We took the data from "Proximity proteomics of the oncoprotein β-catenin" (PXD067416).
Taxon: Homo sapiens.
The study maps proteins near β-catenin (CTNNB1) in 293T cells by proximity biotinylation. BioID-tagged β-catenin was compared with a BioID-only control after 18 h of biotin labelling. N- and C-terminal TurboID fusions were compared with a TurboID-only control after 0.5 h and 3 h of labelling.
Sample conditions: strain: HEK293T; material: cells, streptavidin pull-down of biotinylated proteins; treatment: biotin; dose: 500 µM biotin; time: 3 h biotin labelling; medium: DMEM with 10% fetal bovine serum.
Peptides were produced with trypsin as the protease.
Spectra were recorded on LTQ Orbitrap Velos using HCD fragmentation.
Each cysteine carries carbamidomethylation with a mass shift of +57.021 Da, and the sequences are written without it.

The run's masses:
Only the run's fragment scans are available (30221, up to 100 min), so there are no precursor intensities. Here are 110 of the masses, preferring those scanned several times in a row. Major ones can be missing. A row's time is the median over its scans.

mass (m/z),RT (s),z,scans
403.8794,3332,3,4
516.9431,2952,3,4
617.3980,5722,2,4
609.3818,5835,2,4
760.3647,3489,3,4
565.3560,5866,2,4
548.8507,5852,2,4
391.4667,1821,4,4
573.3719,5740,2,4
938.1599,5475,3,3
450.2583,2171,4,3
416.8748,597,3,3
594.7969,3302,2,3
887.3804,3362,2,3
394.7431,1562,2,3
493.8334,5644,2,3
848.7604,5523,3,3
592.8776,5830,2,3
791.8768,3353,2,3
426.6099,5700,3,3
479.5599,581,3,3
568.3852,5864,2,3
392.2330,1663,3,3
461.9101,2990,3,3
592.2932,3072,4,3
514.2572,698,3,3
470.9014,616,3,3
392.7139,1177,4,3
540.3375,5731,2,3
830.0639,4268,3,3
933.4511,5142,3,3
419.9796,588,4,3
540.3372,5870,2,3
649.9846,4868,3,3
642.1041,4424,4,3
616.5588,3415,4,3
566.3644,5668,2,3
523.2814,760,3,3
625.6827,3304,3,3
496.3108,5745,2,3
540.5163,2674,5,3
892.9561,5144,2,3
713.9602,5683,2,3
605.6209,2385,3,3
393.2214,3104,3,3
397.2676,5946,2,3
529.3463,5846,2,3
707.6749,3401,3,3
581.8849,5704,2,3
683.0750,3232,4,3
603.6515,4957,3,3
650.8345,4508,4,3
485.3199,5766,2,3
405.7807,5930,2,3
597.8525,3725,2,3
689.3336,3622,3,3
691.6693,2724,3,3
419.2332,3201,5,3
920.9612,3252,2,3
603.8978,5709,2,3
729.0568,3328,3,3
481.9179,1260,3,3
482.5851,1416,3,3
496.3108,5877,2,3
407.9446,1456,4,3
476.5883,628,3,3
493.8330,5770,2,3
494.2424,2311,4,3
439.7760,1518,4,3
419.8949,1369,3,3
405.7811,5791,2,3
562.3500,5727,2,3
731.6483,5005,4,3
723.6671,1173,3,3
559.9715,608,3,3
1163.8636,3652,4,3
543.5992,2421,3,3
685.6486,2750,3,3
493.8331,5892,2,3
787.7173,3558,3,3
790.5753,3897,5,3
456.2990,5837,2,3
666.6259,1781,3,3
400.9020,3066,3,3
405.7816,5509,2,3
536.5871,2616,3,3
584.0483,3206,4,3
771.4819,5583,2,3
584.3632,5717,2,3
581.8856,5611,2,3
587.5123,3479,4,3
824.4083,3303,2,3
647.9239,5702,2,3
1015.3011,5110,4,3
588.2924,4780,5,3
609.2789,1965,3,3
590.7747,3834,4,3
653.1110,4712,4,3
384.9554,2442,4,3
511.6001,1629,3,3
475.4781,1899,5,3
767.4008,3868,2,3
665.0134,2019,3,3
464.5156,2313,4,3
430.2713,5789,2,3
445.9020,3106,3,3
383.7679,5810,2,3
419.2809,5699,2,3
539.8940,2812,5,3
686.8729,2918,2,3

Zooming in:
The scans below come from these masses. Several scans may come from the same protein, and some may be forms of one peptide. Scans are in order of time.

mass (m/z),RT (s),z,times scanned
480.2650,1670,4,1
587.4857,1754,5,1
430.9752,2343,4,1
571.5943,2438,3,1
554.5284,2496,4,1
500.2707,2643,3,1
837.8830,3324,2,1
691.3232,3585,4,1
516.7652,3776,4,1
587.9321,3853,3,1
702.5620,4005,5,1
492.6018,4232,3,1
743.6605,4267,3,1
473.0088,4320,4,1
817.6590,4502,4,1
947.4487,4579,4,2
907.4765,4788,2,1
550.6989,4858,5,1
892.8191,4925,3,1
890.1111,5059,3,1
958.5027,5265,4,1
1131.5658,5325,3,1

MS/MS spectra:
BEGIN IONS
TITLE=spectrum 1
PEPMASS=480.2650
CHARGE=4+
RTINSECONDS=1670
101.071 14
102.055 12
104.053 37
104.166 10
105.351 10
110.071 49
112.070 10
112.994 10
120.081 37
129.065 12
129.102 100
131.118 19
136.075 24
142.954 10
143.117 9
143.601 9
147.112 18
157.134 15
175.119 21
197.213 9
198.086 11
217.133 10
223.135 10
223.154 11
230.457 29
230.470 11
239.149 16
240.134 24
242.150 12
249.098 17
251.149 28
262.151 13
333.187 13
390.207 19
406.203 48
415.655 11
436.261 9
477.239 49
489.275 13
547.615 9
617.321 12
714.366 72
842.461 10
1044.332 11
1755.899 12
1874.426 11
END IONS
Putative IDs:
- LQHLQGSALQKPFHASR, probability 0.90
Marked peaks: 101.071 = imm. Q; 110.071 = imm. H; 120.081 = imm. F; 175.119 = y1; 242.150 = b2; 262.151 = y2; 333.187 = y3; 617.321 = y5; 714.366 = y6; 842.461 = y7

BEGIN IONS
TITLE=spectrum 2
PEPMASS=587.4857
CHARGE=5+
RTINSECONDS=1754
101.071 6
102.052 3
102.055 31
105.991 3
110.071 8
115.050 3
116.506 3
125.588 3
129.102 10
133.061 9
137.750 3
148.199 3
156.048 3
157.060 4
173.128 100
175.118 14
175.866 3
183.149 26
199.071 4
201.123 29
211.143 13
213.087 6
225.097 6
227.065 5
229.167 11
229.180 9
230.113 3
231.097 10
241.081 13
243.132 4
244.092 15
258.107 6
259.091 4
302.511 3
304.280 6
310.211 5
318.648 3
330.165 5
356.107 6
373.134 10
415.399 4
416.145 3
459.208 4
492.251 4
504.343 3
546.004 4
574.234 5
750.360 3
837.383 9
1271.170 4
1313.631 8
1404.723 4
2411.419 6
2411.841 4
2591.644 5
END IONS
Putative IDs:
- SLEEDQEPIVSHQKPGKGHSNAFQDR, probability 0.90
Marked peaks: 101.071 = imm. Q; 102.055 = imm. E; 110.071 = imm. H; 173.128 = a2; 175.118 = y1; 201.123 = b2; 310.211 = internal-PIV; 330.165 = b3; 373.134 = internal-EDQ; 459.208 = b4; 574.234 = b5; 837.383 = y7; 1313.631 = y12

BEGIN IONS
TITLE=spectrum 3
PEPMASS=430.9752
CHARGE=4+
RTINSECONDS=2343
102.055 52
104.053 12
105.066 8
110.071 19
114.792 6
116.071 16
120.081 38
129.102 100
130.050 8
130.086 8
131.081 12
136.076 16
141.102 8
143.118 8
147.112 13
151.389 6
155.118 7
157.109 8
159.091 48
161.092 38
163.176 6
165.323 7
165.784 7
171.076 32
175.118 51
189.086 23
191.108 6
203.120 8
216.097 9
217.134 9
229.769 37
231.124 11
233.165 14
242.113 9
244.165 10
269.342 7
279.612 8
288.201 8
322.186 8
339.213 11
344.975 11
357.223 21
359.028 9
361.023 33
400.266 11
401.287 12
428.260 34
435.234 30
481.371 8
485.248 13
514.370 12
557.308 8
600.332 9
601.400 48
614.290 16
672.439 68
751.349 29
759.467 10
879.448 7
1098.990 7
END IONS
Putative IDs:
- RISAEDGLKHEYFR, probability 0.99
Marked peaks: 102.055 = imm. E; 110.071 = imm. H; 120.081 = imm. F; 136.076 = imm. Y; 157.109 = y1-H2O; 175.118 = y1; 322.186 = y2; 339.213 = b3-H2O; 357.223 = b3; 400.266 = a4; 428.260 = b4; 485.248 = y3; 614.290 = y4; 751.349 = y5; 879.448 = y6

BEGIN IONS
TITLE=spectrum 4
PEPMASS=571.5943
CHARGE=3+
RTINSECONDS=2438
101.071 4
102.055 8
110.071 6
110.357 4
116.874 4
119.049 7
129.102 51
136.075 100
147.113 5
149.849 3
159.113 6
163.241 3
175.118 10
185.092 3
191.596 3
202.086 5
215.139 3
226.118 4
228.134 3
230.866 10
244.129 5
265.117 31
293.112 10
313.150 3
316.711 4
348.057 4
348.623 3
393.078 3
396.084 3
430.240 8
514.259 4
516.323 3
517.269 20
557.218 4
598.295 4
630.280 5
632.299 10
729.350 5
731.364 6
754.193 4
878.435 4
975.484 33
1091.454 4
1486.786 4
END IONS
Putative IDs:
- YEDSDKPFVDSPASR, probability 0.99
Marked peaks: 102.055 = imm. E; 136.075 = imm. Y; 175.118 = y1; 185.092 = internal-SP; 244.129 = internal-DK; 265.117 = a2; 293.112 = b2; 430.240 = y4; 517.269 = y5; 632.299 = y6; 731.364 = y7; 878.435 = y8; 975.484 = y9

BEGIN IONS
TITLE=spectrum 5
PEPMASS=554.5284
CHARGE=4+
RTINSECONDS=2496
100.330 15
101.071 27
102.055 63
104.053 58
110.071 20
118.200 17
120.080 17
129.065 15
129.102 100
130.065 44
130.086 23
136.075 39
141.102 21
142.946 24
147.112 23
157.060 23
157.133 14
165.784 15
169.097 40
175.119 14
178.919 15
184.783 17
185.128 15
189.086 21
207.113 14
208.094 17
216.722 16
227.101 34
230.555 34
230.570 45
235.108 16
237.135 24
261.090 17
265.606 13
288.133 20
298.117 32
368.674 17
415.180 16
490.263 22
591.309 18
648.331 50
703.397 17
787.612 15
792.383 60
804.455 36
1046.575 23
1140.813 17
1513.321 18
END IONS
Putative IDs: unidentified

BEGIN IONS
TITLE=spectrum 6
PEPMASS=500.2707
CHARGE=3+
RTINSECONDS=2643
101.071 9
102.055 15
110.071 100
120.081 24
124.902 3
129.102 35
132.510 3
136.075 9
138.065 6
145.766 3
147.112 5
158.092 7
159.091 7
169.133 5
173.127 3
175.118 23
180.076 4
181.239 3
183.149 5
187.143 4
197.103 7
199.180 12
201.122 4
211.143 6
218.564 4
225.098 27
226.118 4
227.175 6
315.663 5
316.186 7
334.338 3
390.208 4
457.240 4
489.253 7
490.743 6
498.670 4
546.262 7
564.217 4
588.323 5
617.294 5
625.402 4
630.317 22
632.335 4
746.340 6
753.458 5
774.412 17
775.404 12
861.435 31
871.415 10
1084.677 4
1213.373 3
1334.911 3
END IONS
Putative IDs:
- LLRELQEAQNER, probability 0.90
Marked peaks: 101.071 = imm. Q; 102.055 = imm. E; 158.092 = y1-NH3; 175.118 = y1; 199.180 = a2; 227.175 = b2; 546.262 = y4; 617.294 = y5; 625.402 = b5; 746.340 = y6; 753.458 = b6

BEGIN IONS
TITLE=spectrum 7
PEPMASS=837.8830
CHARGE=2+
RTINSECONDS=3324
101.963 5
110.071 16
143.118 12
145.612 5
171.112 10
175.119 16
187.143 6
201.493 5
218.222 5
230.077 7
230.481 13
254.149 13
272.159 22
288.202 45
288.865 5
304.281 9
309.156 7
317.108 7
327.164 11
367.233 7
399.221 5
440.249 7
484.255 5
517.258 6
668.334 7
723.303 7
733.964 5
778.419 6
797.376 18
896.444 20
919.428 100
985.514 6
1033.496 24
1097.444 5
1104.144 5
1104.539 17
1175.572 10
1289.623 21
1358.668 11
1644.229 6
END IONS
Putative IDs:
- NDSPTQIPVSSDVCR, probability 0.55
Marked peaks: 175.119 = y1; 230.077 = b2; 309.156 = internal-PTQ-H2O; 317.108 = b3; 327.164 = internal-PTQ; 440.249 = internal-PTQI; 723.303 = y6; 919.428 = y8; 1358.668 = y12
Likely interfering peptide: GITINAAHVEYSTAAR, charge 2, m/z 837.43; its peaks: 171.112 = b2; 272.159 = b3; 668.334 = y6; 778.419 = b8; 797.376 = y7; 896.444 = y8; 1033.496 = y9; 1104.539 = y10; 1175.572 = y11; 1289.623 = y12

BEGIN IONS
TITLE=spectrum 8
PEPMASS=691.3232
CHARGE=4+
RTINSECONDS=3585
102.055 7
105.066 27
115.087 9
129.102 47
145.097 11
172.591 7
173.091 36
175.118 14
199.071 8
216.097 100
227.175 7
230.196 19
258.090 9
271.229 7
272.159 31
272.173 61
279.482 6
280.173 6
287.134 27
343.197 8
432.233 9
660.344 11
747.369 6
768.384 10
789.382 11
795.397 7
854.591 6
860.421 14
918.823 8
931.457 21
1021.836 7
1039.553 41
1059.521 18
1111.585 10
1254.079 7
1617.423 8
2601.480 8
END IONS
Putative IDs:
- SQAPCANKDEADLSSKQAAEEVWAR picked at isotope +1, probability 0.75
- SQAPCAN(deam)KDEADLSSKQAAEEVWAR, probability 0.15
Marked peaks under the best match: 102.055 = imm. E; 175.118 = y1; 199.071 = b2-NH3; 216.097 = b2; 287.134 = b3; 432.233 = y3; 660.344 = y5; 789.382 = y6; 795.397 = y14++; 860.421 = y7; 931.457 = y8; 1059.521 = y9

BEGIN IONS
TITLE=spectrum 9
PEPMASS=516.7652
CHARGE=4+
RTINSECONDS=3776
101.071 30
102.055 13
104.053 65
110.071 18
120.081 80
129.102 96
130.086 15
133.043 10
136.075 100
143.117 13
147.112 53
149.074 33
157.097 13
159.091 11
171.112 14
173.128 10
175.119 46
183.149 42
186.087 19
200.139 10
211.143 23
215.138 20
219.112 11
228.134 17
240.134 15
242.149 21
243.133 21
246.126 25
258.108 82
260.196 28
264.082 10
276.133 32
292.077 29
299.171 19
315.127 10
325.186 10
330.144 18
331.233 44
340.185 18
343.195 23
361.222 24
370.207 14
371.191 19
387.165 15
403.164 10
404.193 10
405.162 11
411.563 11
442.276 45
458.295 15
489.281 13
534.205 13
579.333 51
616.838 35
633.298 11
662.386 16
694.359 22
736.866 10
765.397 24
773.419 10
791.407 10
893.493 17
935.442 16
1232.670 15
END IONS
Putative IDs:
- MCLEANIPLEKADHPAVR, probability 0.99
Marked peaks: 102.055 = imm. E; 104.053 = imm. M; 110.071 = imm. H; 133.043 = imm. C(cam); 175.119 = y1; 264.082 = a2; 292.077 = b2; 299.171 = internal-ANI; 315.127 = internal-EAN; 325.186 = internal-NIP; 340.185 = internal-PLE; 403.164 = internal-CLE; 405.162 = b3; 411.563 = y11+++; 442.276 = y4; 534.205 = b4; 579.333 = y5; 616.838 = y11++; 694.359 = y6; 765.397 = y7; 893.493 = y8; 1232.670 = y11

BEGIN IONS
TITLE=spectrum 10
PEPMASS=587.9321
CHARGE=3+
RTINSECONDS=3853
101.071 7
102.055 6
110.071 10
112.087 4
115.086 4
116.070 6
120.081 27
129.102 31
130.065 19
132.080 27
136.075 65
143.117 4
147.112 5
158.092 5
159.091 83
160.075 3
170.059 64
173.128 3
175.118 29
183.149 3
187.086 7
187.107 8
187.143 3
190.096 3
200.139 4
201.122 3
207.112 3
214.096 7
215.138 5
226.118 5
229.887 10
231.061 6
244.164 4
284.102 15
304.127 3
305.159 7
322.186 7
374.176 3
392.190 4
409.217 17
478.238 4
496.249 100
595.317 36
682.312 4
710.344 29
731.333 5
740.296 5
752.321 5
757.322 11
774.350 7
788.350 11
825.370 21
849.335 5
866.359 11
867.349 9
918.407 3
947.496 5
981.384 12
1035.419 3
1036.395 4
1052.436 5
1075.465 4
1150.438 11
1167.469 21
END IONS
Putative IDs:
- WNTRESYDDVSSFR, probability 0.99
Marked peaks: 102.055 = imm. E; 112.087 = imm. R-NH3; 120.081 = imm. F; 136.075 = imm. Y; 158.092 = y1-NH3; 159.091 = imm. W; 175.118 = y1; 187.107 = internal-VS; 231.061 = internal-DD; 284.102 = b2-NH3; 305.159 = y2-NH3; 322.186 = y2; 374.176 = a3; 392.190 = y3-NH3; 409.217 = y3; 478.238 = y4-H2O; 496.249 = y4; 595.317 = y5; 710.344 = y6; 731.333 = y12++; 757.322 = b6-NH3; 774.350 = b6; 788.350 = y13++; 825.370 = y7; 1035.419 = b8-NH3; 1052.436 = b8; 1075.465 = y9; 1150.438 = b9-NH3; 1167.469 = b9

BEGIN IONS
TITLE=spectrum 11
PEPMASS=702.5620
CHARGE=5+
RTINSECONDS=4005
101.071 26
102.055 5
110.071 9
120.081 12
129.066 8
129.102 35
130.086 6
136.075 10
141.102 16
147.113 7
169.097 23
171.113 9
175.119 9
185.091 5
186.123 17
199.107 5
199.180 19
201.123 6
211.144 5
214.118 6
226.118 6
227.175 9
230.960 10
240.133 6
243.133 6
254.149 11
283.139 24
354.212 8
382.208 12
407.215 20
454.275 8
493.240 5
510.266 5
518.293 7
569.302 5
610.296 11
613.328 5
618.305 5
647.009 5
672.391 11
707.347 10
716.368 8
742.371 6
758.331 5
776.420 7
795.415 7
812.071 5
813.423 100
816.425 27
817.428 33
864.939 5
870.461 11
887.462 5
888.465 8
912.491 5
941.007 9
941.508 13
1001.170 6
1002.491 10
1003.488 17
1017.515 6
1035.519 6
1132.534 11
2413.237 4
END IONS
Putative IDs:
- GAPANVSSSDLTGRQEVSRIPASQTSVPFDHLGK, probability 0.90
Marked peaks: 101.071 = a2; 102.055 = imm. E; 110.071 = imm. H; 120.081 = imm. F; 129.066 = b2; 129.102 = y1-H2O; 130.086 = y1-NH3; 147.113 = y1; 186.123 = y2-H2O; 226.118 = b3; 240.133 = internal-APA; 283.139 = internal-PAN; 382.208 = internal-PANV; 407.215 = y7++; 454.275 = y4; 493.240 = b6-NH3; 510.266 = b6; 569.302 = y5; 610.296 = internal-PFDHL; 647.009 = y18+++; 716.368 = y6; 742.371 = y14++; 795.415 = y7-H2O; 813.423 = y7; 912.491 = y8

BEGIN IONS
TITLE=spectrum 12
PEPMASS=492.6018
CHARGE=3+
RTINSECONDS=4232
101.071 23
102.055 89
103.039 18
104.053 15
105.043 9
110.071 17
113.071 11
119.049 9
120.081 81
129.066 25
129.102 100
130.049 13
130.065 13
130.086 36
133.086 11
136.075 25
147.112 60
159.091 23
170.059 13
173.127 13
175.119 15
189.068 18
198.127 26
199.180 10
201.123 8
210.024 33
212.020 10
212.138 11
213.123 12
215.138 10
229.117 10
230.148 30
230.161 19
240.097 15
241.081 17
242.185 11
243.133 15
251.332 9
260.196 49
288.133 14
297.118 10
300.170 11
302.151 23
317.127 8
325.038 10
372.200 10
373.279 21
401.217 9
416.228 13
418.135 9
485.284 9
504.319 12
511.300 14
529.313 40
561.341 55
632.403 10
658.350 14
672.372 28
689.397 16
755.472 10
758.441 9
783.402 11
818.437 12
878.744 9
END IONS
Putative IDs:
- KTWLEEQGMILK, probability 0.99
Marked peaks: 101.071 = imm. Q; 102.055 = imm. E; 104.053 = imm. M; 129.102 = y1-H2O; 130.086 = y1-NH3; 147.112 = y1; 159.091 = imm. W; 212.138 = b2-H2O; 213.123 = b2-NH3; 230.148 = b2; 242.185 = y2-H2O; 260.196 = y2; 302.151 = internal-GMI; 317.127 = internal-QGM; 373.279 = y3; 401.217 = y7-NH3++; 416.228 = b3; 504.319 = y4; 511.300 = b4-H2O; 529.313 = b4; 561.341 = y5; 658.350 = b5; 672.372 = y6-NH3; 689.397 = y6; 818.437 = y7

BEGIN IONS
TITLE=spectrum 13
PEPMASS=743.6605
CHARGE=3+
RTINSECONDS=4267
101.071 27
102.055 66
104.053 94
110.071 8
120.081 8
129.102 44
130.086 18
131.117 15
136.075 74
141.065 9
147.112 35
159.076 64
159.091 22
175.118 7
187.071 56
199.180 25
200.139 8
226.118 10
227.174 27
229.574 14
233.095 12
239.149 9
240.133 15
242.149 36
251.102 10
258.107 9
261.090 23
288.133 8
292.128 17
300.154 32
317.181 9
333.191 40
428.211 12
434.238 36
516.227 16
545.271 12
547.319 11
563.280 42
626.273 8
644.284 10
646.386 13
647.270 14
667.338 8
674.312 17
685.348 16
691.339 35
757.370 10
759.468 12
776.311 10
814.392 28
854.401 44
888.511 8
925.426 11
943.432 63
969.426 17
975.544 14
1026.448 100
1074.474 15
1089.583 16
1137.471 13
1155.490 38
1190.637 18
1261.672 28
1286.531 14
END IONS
Putative IDs:
- DALQKEEEMEGDYQETWK, probability 0.99
Marked peaks: 101.071 = imm. Q; 102.055 = imm. E; 104.053 = imm. M; 129.102 = y1-H2O; 130.086 = y1-NH3; 136.075 = imm. Y; 147.112 = y1; 159.076 = a2; 159.091 = imm. W; 187.071 = b2; 233.095 = internal-EM-CO; 242.149 = internal-LQ; 258.107 = internal-QE; 261.090 = internal-EM; 288.133 = internal-TW; 292.128 = internal-YQ; 300.154 = b3; 333.191 = y2; 428.211 = b4; 434.238 = y3; 516.227 = internal-KEEE; 545.271 = y4-H2O; 563.280 = y4; 667.338 = b6-H2O; 674.312 = y5-NH3; 685.348 = b6; 691.339 = y5; 814.392 = b7; 854.401 = y6; 925.426 = b8-H2O; 943.432 = b8; 969.426 = y7; 1026.448 = y8; 1074.474 = b9; 1137.471 = y9-H2O; 1155.490 = y9; 1286.531 = y10

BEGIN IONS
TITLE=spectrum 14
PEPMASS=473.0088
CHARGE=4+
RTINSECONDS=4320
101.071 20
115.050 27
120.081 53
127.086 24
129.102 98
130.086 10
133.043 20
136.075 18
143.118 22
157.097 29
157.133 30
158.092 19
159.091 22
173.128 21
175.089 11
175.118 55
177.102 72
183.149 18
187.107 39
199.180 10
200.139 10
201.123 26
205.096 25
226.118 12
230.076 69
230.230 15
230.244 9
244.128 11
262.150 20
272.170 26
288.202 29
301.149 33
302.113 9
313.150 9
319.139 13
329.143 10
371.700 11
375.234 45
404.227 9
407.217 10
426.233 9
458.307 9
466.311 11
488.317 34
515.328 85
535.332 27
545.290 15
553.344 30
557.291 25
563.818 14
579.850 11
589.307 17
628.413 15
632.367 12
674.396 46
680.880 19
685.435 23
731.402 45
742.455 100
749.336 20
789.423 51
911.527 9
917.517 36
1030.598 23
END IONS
Putative IDs:
- VGGDVTSDKLKDWLISR, probability 0.99
Marked peaks: 129.102 = a2; 157.097 = b2; 158.092 = y1-NH3; 159.091 = imm. W; 175.118 = y1; 230.076 = internal-GGD; 262.150 = y2; 301.149 = a4; 329.143 = b4; 375.234 = y3; 488.317 = y4; 579.850 = y9++; 674.396 = y5; 680.880 = y11++; 731.402 = y12++; 789.423 = y6; 917.517 = y7; 1030.598 = y8

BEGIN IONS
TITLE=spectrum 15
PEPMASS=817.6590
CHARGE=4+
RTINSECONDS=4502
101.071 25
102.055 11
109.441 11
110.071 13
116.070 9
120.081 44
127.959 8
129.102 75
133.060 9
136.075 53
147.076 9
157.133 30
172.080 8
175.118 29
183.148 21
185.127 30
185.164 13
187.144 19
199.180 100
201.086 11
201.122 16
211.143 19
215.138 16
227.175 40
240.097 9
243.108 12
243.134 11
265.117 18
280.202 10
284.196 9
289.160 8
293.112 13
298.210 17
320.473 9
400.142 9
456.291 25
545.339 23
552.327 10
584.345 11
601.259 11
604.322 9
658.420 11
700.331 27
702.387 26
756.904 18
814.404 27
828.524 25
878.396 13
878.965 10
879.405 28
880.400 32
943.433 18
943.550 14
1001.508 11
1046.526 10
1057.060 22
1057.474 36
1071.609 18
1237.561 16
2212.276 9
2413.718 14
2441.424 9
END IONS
Putative IDs:
- IIYEQEGVYIHSSCGKTNDQDGLISGILR picked at isotope +2, probability 0.80
- IIYEQEGVYIHSSCGKTN(deam)DQDGLISGILR picked at isotope +1, probability 0.05
Marked peaks under the best match: 101.071 = imm. Q; 102.055 = imm. E; 110.071 = imm. H; 136.075 = imm. Y; 175.118 = y1; 199.180 = a2; 227.175 = b2; 284.196 = internal-GLI; 545.339 = y5; 658.420 = y6; 756.904 = y14-NH3++; 828.524 = y8; 943.550 = y9; 1071.609 = y10

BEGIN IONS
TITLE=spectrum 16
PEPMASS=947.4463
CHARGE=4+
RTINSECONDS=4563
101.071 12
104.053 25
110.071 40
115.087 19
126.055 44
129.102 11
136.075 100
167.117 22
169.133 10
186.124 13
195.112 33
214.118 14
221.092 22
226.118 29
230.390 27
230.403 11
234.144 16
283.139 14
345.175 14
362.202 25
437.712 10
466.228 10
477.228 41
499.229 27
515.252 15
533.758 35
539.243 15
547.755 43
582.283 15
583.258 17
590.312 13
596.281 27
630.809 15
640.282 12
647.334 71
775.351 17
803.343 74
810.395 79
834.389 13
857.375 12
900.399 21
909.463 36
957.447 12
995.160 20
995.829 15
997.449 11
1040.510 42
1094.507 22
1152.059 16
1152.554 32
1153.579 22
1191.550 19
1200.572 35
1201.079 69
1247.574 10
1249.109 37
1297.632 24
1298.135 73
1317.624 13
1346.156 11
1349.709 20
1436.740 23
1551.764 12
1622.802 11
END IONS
Putative IDs: no reliable match

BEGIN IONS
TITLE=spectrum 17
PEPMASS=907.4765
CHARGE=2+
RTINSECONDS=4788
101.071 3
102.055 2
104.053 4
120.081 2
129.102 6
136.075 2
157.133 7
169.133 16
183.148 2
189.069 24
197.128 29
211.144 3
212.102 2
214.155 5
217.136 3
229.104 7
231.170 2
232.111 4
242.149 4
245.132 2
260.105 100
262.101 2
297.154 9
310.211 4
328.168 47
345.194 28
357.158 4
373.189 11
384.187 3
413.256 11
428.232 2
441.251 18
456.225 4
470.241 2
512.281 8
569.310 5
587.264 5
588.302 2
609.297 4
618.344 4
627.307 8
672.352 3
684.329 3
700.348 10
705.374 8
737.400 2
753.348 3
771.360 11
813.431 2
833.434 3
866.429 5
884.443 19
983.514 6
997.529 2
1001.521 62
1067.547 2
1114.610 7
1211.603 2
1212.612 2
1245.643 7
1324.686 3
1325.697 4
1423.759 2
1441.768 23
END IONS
Putative IDs:
- MGAIPVMIPAQSKDGSIV, probability 0.99
Marked peaks: 101.071 = imm. Q; 104.053 = imm. M; 169.133 = internal-PV-CO; 183.148 = internal-IP-CO; 189.069 = b2; 197.128 = internal-PV; 211.144 = internal-IP; 217.136 = internal-MI-CO; 231.170 = y2; 232.111 = a3; 242.149 = internal-GAI; 245.132 = internal-MI; 260.105 = b3; 297.154 = internal-PAQ; 310.211 = internal-IPV; 328.168 = internal-PVM; 345.194 = a4; 373.189 = b4; 384.187 = internal-PAQS; 441.251 = internal-IPVM; 470.241 = b5; 512.281 = internal-PAQSK; 569.310 = b6; 618.344 = y6; 627.307 = internal-PAQSKD; 672.352 = a7; 700.348 = b7; 705.374 = y7; 813.431 = b8; 833.434 = y8; 983.514 = y10-H2O; 1001.521 = y10; 1114.610 = y11; 1245.643 = y12; 1423.759 = y14-H2O; 1441.768 = y14

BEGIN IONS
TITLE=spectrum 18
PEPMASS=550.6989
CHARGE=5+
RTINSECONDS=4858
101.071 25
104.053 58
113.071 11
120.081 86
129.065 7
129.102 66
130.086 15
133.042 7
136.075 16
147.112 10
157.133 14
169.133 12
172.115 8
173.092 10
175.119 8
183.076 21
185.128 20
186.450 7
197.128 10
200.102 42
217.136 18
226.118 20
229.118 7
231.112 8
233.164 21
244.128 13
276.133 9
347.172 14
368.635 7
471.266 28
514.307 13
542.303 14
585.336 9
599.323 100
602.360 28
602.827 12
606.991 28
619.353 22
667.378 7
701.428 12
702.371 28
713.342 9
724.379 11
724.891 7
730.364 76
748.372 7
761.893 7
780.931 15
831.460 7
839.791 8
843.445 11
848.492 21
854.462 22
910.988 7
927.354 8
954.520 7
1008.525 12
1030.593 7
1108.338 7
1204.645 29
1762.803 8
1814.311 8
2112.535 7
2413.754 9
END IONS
Putative IDs:
- SRINAGMLAQFIDKPVCFVGRLEK, probability 0.99
Marked peaks: 101.071 = imm. Q; 104.053 = imm. M; 120.081 = imm. F; 129.065 = internal-AG; 129.102 = y1-H2O; 130.086 = y1-NH3; 133.042 = imm. C(cam); 147.112 = y1; 157.133 = internal-LA-CO; 169.133 = internal-PV-CO; 185.128 = internal-LA; 197.128 = internal-PV; 200.102 = internal-AQ; 229.118 = internal-ID; 244.128 = internal-DK; 276.133 = internal-QF; 347.172 = internal-AQF; 471.266 = b4; 514.307 = a5; 542.303 = b5; 585.336 = y5-NH3; 599.323 = b6; 602.360 = y5; 602.827 = y10++; 701.428 = y6; 702.371 = a7; 713.342 = b7-NH3; 730.364 = b7; 780.931 = y13++; 843.445 = b8; 848.492 = y7; 854.462 = y14++; 1008.525 = y8; 1204.645 = y10

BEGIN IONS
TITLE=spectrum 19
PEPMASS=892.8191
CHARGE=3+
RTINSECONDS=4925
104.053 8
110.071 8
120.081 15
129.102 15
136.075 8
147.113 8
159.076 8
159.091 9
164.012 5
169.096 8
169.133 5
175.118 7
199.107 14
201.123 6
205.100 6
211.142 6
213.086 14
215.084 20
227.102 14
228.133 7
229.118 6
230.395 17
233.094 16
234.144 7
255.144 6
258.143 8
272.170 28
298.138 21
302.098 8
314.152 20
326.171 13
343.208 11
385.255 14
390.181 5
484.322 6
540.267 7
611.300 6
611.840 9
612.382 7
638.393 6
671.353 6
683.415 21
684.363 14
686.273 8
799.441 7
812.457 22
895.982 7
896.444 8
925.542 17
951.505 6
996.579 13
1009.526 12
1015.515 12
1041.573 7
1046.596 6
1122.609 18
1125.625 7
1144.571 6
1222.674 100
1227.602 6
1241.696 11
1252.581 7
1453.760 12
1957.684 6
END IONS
Putative IDs:
- MTVPKQTQTPDLLPEALEAQVLPR picked at isotope +1, probability 0.99
Marked peaks: 104.053 = imm. M; 175.118 = y1; 199.107 = internal-TP; 201.123 = internal-TV; 205.100 = a2; 211.142 = internal-LP; 213.086 = internal-PD; 215.084 = b2-H2O; 227.102 = internal-PE; 228.133 = internal-QV; 229.118 = internal-DL; 233.094 = b2; 255.144 = y2-NH3; 272.170 = y2; 298.138 = internal-PEA; 314.152 = b3-H2O; 326.171 = internal-PDL; 385.255 = y3; 484.322 = y4; 540.267 = internal-PEALE; 611.300 = internal-PEALEA; 611.840 = y11++; 612.382 = y5; 683.415 = y6; 684.363 = internal-PKQTQT; 812.457 = y7; 925.542 = y8; 996.579 = y9; 1015.515 = b9; 1125.625 = y10; 1222.674 = y11; 1227.602 = b11; 1453.760 = b13

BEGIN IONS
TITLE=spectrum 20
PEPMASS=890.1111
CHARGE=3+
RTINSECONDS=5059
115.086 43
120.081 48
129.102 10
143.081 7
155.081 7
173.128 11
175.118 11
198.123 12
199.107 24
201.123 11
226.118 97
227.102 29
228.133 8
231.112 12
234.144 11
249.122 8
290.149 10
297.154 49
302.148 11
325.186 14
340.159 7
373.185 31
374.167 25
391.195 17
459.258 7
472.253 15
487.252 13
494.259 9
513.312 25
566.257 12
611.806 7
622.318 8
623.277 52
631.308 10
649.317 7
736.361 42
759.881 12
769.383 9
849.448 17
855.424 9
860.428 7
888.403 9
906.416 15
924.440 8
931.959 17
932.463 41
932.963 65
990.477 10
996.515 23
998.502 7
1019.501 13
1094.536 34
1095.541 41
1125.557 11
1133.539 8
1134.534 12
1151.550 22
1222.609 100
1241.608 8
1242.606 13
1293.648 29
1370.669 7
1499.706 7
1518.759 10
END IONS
Putative IDs:
- AAFTVSLDPGPLEQ(deam)FPHSMEPQLR, probability 0.70
- AAFTVSLDPGPLEQFPHSMEPQLR picked at isotope +1, probability 0.25
Marked peaks under the best match: 115.086 = a2; 120.081 = imm. F; 143.081 = b2; 175.118 = y1; 290.149 = b3; 373.185 = b4-H2O; 374.167 = internal-Q(deam)FP; 391.195 = b4; 472.253 = b5-H2O; 494.259 = internal-PGPLE; 513.312 = y4; 855.424 = y14++; 860.428 = y7; 932.463 = y16++; 932.963 = y16++ 13C; 1094.536 = y9; 1095.541 = y9 13C; 1241.608 = y10; 1370.669 = y11; 1499.706 = y12

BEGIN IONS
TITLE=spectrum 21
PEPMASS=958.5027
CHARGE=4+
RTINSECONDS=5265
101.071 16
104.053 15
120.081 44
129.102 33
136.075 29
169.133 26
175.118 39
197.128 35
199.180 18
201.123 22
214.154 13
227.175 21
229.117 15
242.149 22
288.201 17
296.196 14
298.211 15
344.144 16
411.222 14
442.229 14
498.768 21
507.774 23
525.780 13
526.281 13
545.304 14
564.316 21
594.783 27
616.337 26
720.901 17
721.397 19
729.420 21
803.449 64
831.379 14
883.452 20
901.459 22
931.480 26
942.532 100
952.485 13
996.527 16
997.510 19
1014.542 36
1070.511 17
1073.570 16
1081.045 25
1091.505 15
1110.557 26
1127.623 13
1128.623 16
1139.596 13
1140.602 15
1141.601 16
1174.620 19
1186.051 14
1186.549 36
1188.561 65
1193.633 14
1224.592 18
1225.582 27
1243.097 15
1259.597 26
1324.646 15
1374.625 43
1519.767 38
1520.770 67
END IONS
Putative IDs:
- ALLLQQLQGLDQFAMPPATYDTAGLTMPTATLGNLR, probability 0.60
Marked peaks: 101.071 = imm. Q; 104.053 = imm. M; 120.081 = imm. F; 136.075 = imm. Y; 175.118 = y1; 242.149 = internal-AGL; 288.201 = y2; 298.211 = b3; 942.532 = y9; 1073.570 = y10; 1081.045 = y21++; 1174.620 = y11

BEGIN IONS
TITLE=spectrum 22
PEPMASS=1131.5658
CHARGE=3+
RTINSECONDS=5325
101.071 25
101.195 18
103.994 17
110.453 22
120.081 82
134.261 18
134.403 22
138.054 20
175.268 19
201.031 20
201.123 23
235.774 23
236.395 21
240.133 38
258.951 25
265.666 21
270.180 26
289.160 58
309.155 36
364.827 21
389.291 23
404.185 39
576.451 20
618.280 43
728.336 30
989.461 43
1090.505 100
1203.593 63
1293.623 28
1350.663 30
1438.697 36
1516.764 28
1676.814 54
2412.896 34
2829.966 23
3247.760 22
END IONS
Putative IDs:
- IGVPEEVSSVVCFLLSPAASFITGQSVDVDGGR, probability 0.90
Marked peaks: 101.071 = imm. Q; 120.081 = imm. F; 201.123 = internal-LS; 240.133 = internal-PAA; 270.180 = b3; 289.160 = y3; 404.185 = y4; 618.280 = y6; 989.461 = y10; 1090.505 = y11; 1203.593 = y12; 1350.663 = y13; 1516.764 = b14; 1676.814 = y17

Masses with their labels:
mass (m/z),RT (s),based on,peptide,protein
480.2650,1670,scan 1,LQHLQGSALQKPFHASR,CCDC22
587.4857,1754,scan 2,SLEEDQEPIVSHQKPGKGHSNAFQDR,ELOA
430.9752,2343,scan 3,RISAEDGLKHEYFR,CDK11A (or a close relative)
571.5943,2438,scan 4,YEDSDKPFVDSPASR,PCF11
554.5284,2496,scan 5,unknown,-
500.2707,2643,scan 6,LLRELQEAQNER,BRD7
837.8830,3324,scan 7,NDSPTQIPVSSDVCR (uncertain),"TBC1D15, if the peptide is right"
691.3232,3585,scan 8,SQAPCANKDEADLSSKQAAEEVWAR picked at isotope +1 (uncertain),TMEM209
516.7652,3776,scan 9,MCLEANIPLEKADHPAVR,CGGBP1
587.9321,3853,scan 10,WNTRESYDDVSSFR,EBNA1BP2
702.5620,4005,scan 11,GAPANVSSSDLTGRQEVSRIPASQTSVPFDHLGK,CSNK1E
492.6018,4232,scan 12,KTWLEEQGMILK,LIG1
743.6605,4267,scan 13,DALQKEEEMEGDYQETWK,ELOA
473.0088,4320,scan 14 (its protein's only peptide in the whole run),VGGDVTSDKLKDWLISR,LARS2 (rests on one peptide)
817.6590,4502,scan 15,IIYEQEGVYIHSSCGKTNDQDGLISGILR picked at isotope +2 (uncertain),TBC1D15
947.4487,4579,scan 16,unknown,-
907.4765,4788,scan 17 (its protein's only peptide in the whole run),MGAIPVMIPAQSKDGSIV,CXADR (rests on one peptide)
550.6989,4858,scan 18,SRINAGMLAQFIDKPVCFVGRLEK,RPA3
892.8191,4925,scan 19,MTVPKQTQTPDLLPEALEAQVLPR picked at isotope +1,CIZ1
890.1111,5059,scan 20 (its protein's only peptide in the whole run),AAFTVSLDPGPLEQ(deam)FPHSMEPQLR (uncertain),MRTO4 (rests on one peptide)
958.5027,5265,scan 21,ALLLQQLQGLDQFAMPPATYDTAGLTMPTATLGNLR (uncertain),"CIZ1, if the peptide is right"
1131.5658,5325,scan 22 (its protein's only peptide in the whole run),IGVPEEVSSVVCFLLSPAASFITGQSVDVDGGR,PECR (rests on one peptide)

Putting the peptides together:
- Scans 2 and 13: 2 peptides of Elongin-A (ELOA, Q14241). These scans cover residues 100-117 and 196-221 of its 772 residues.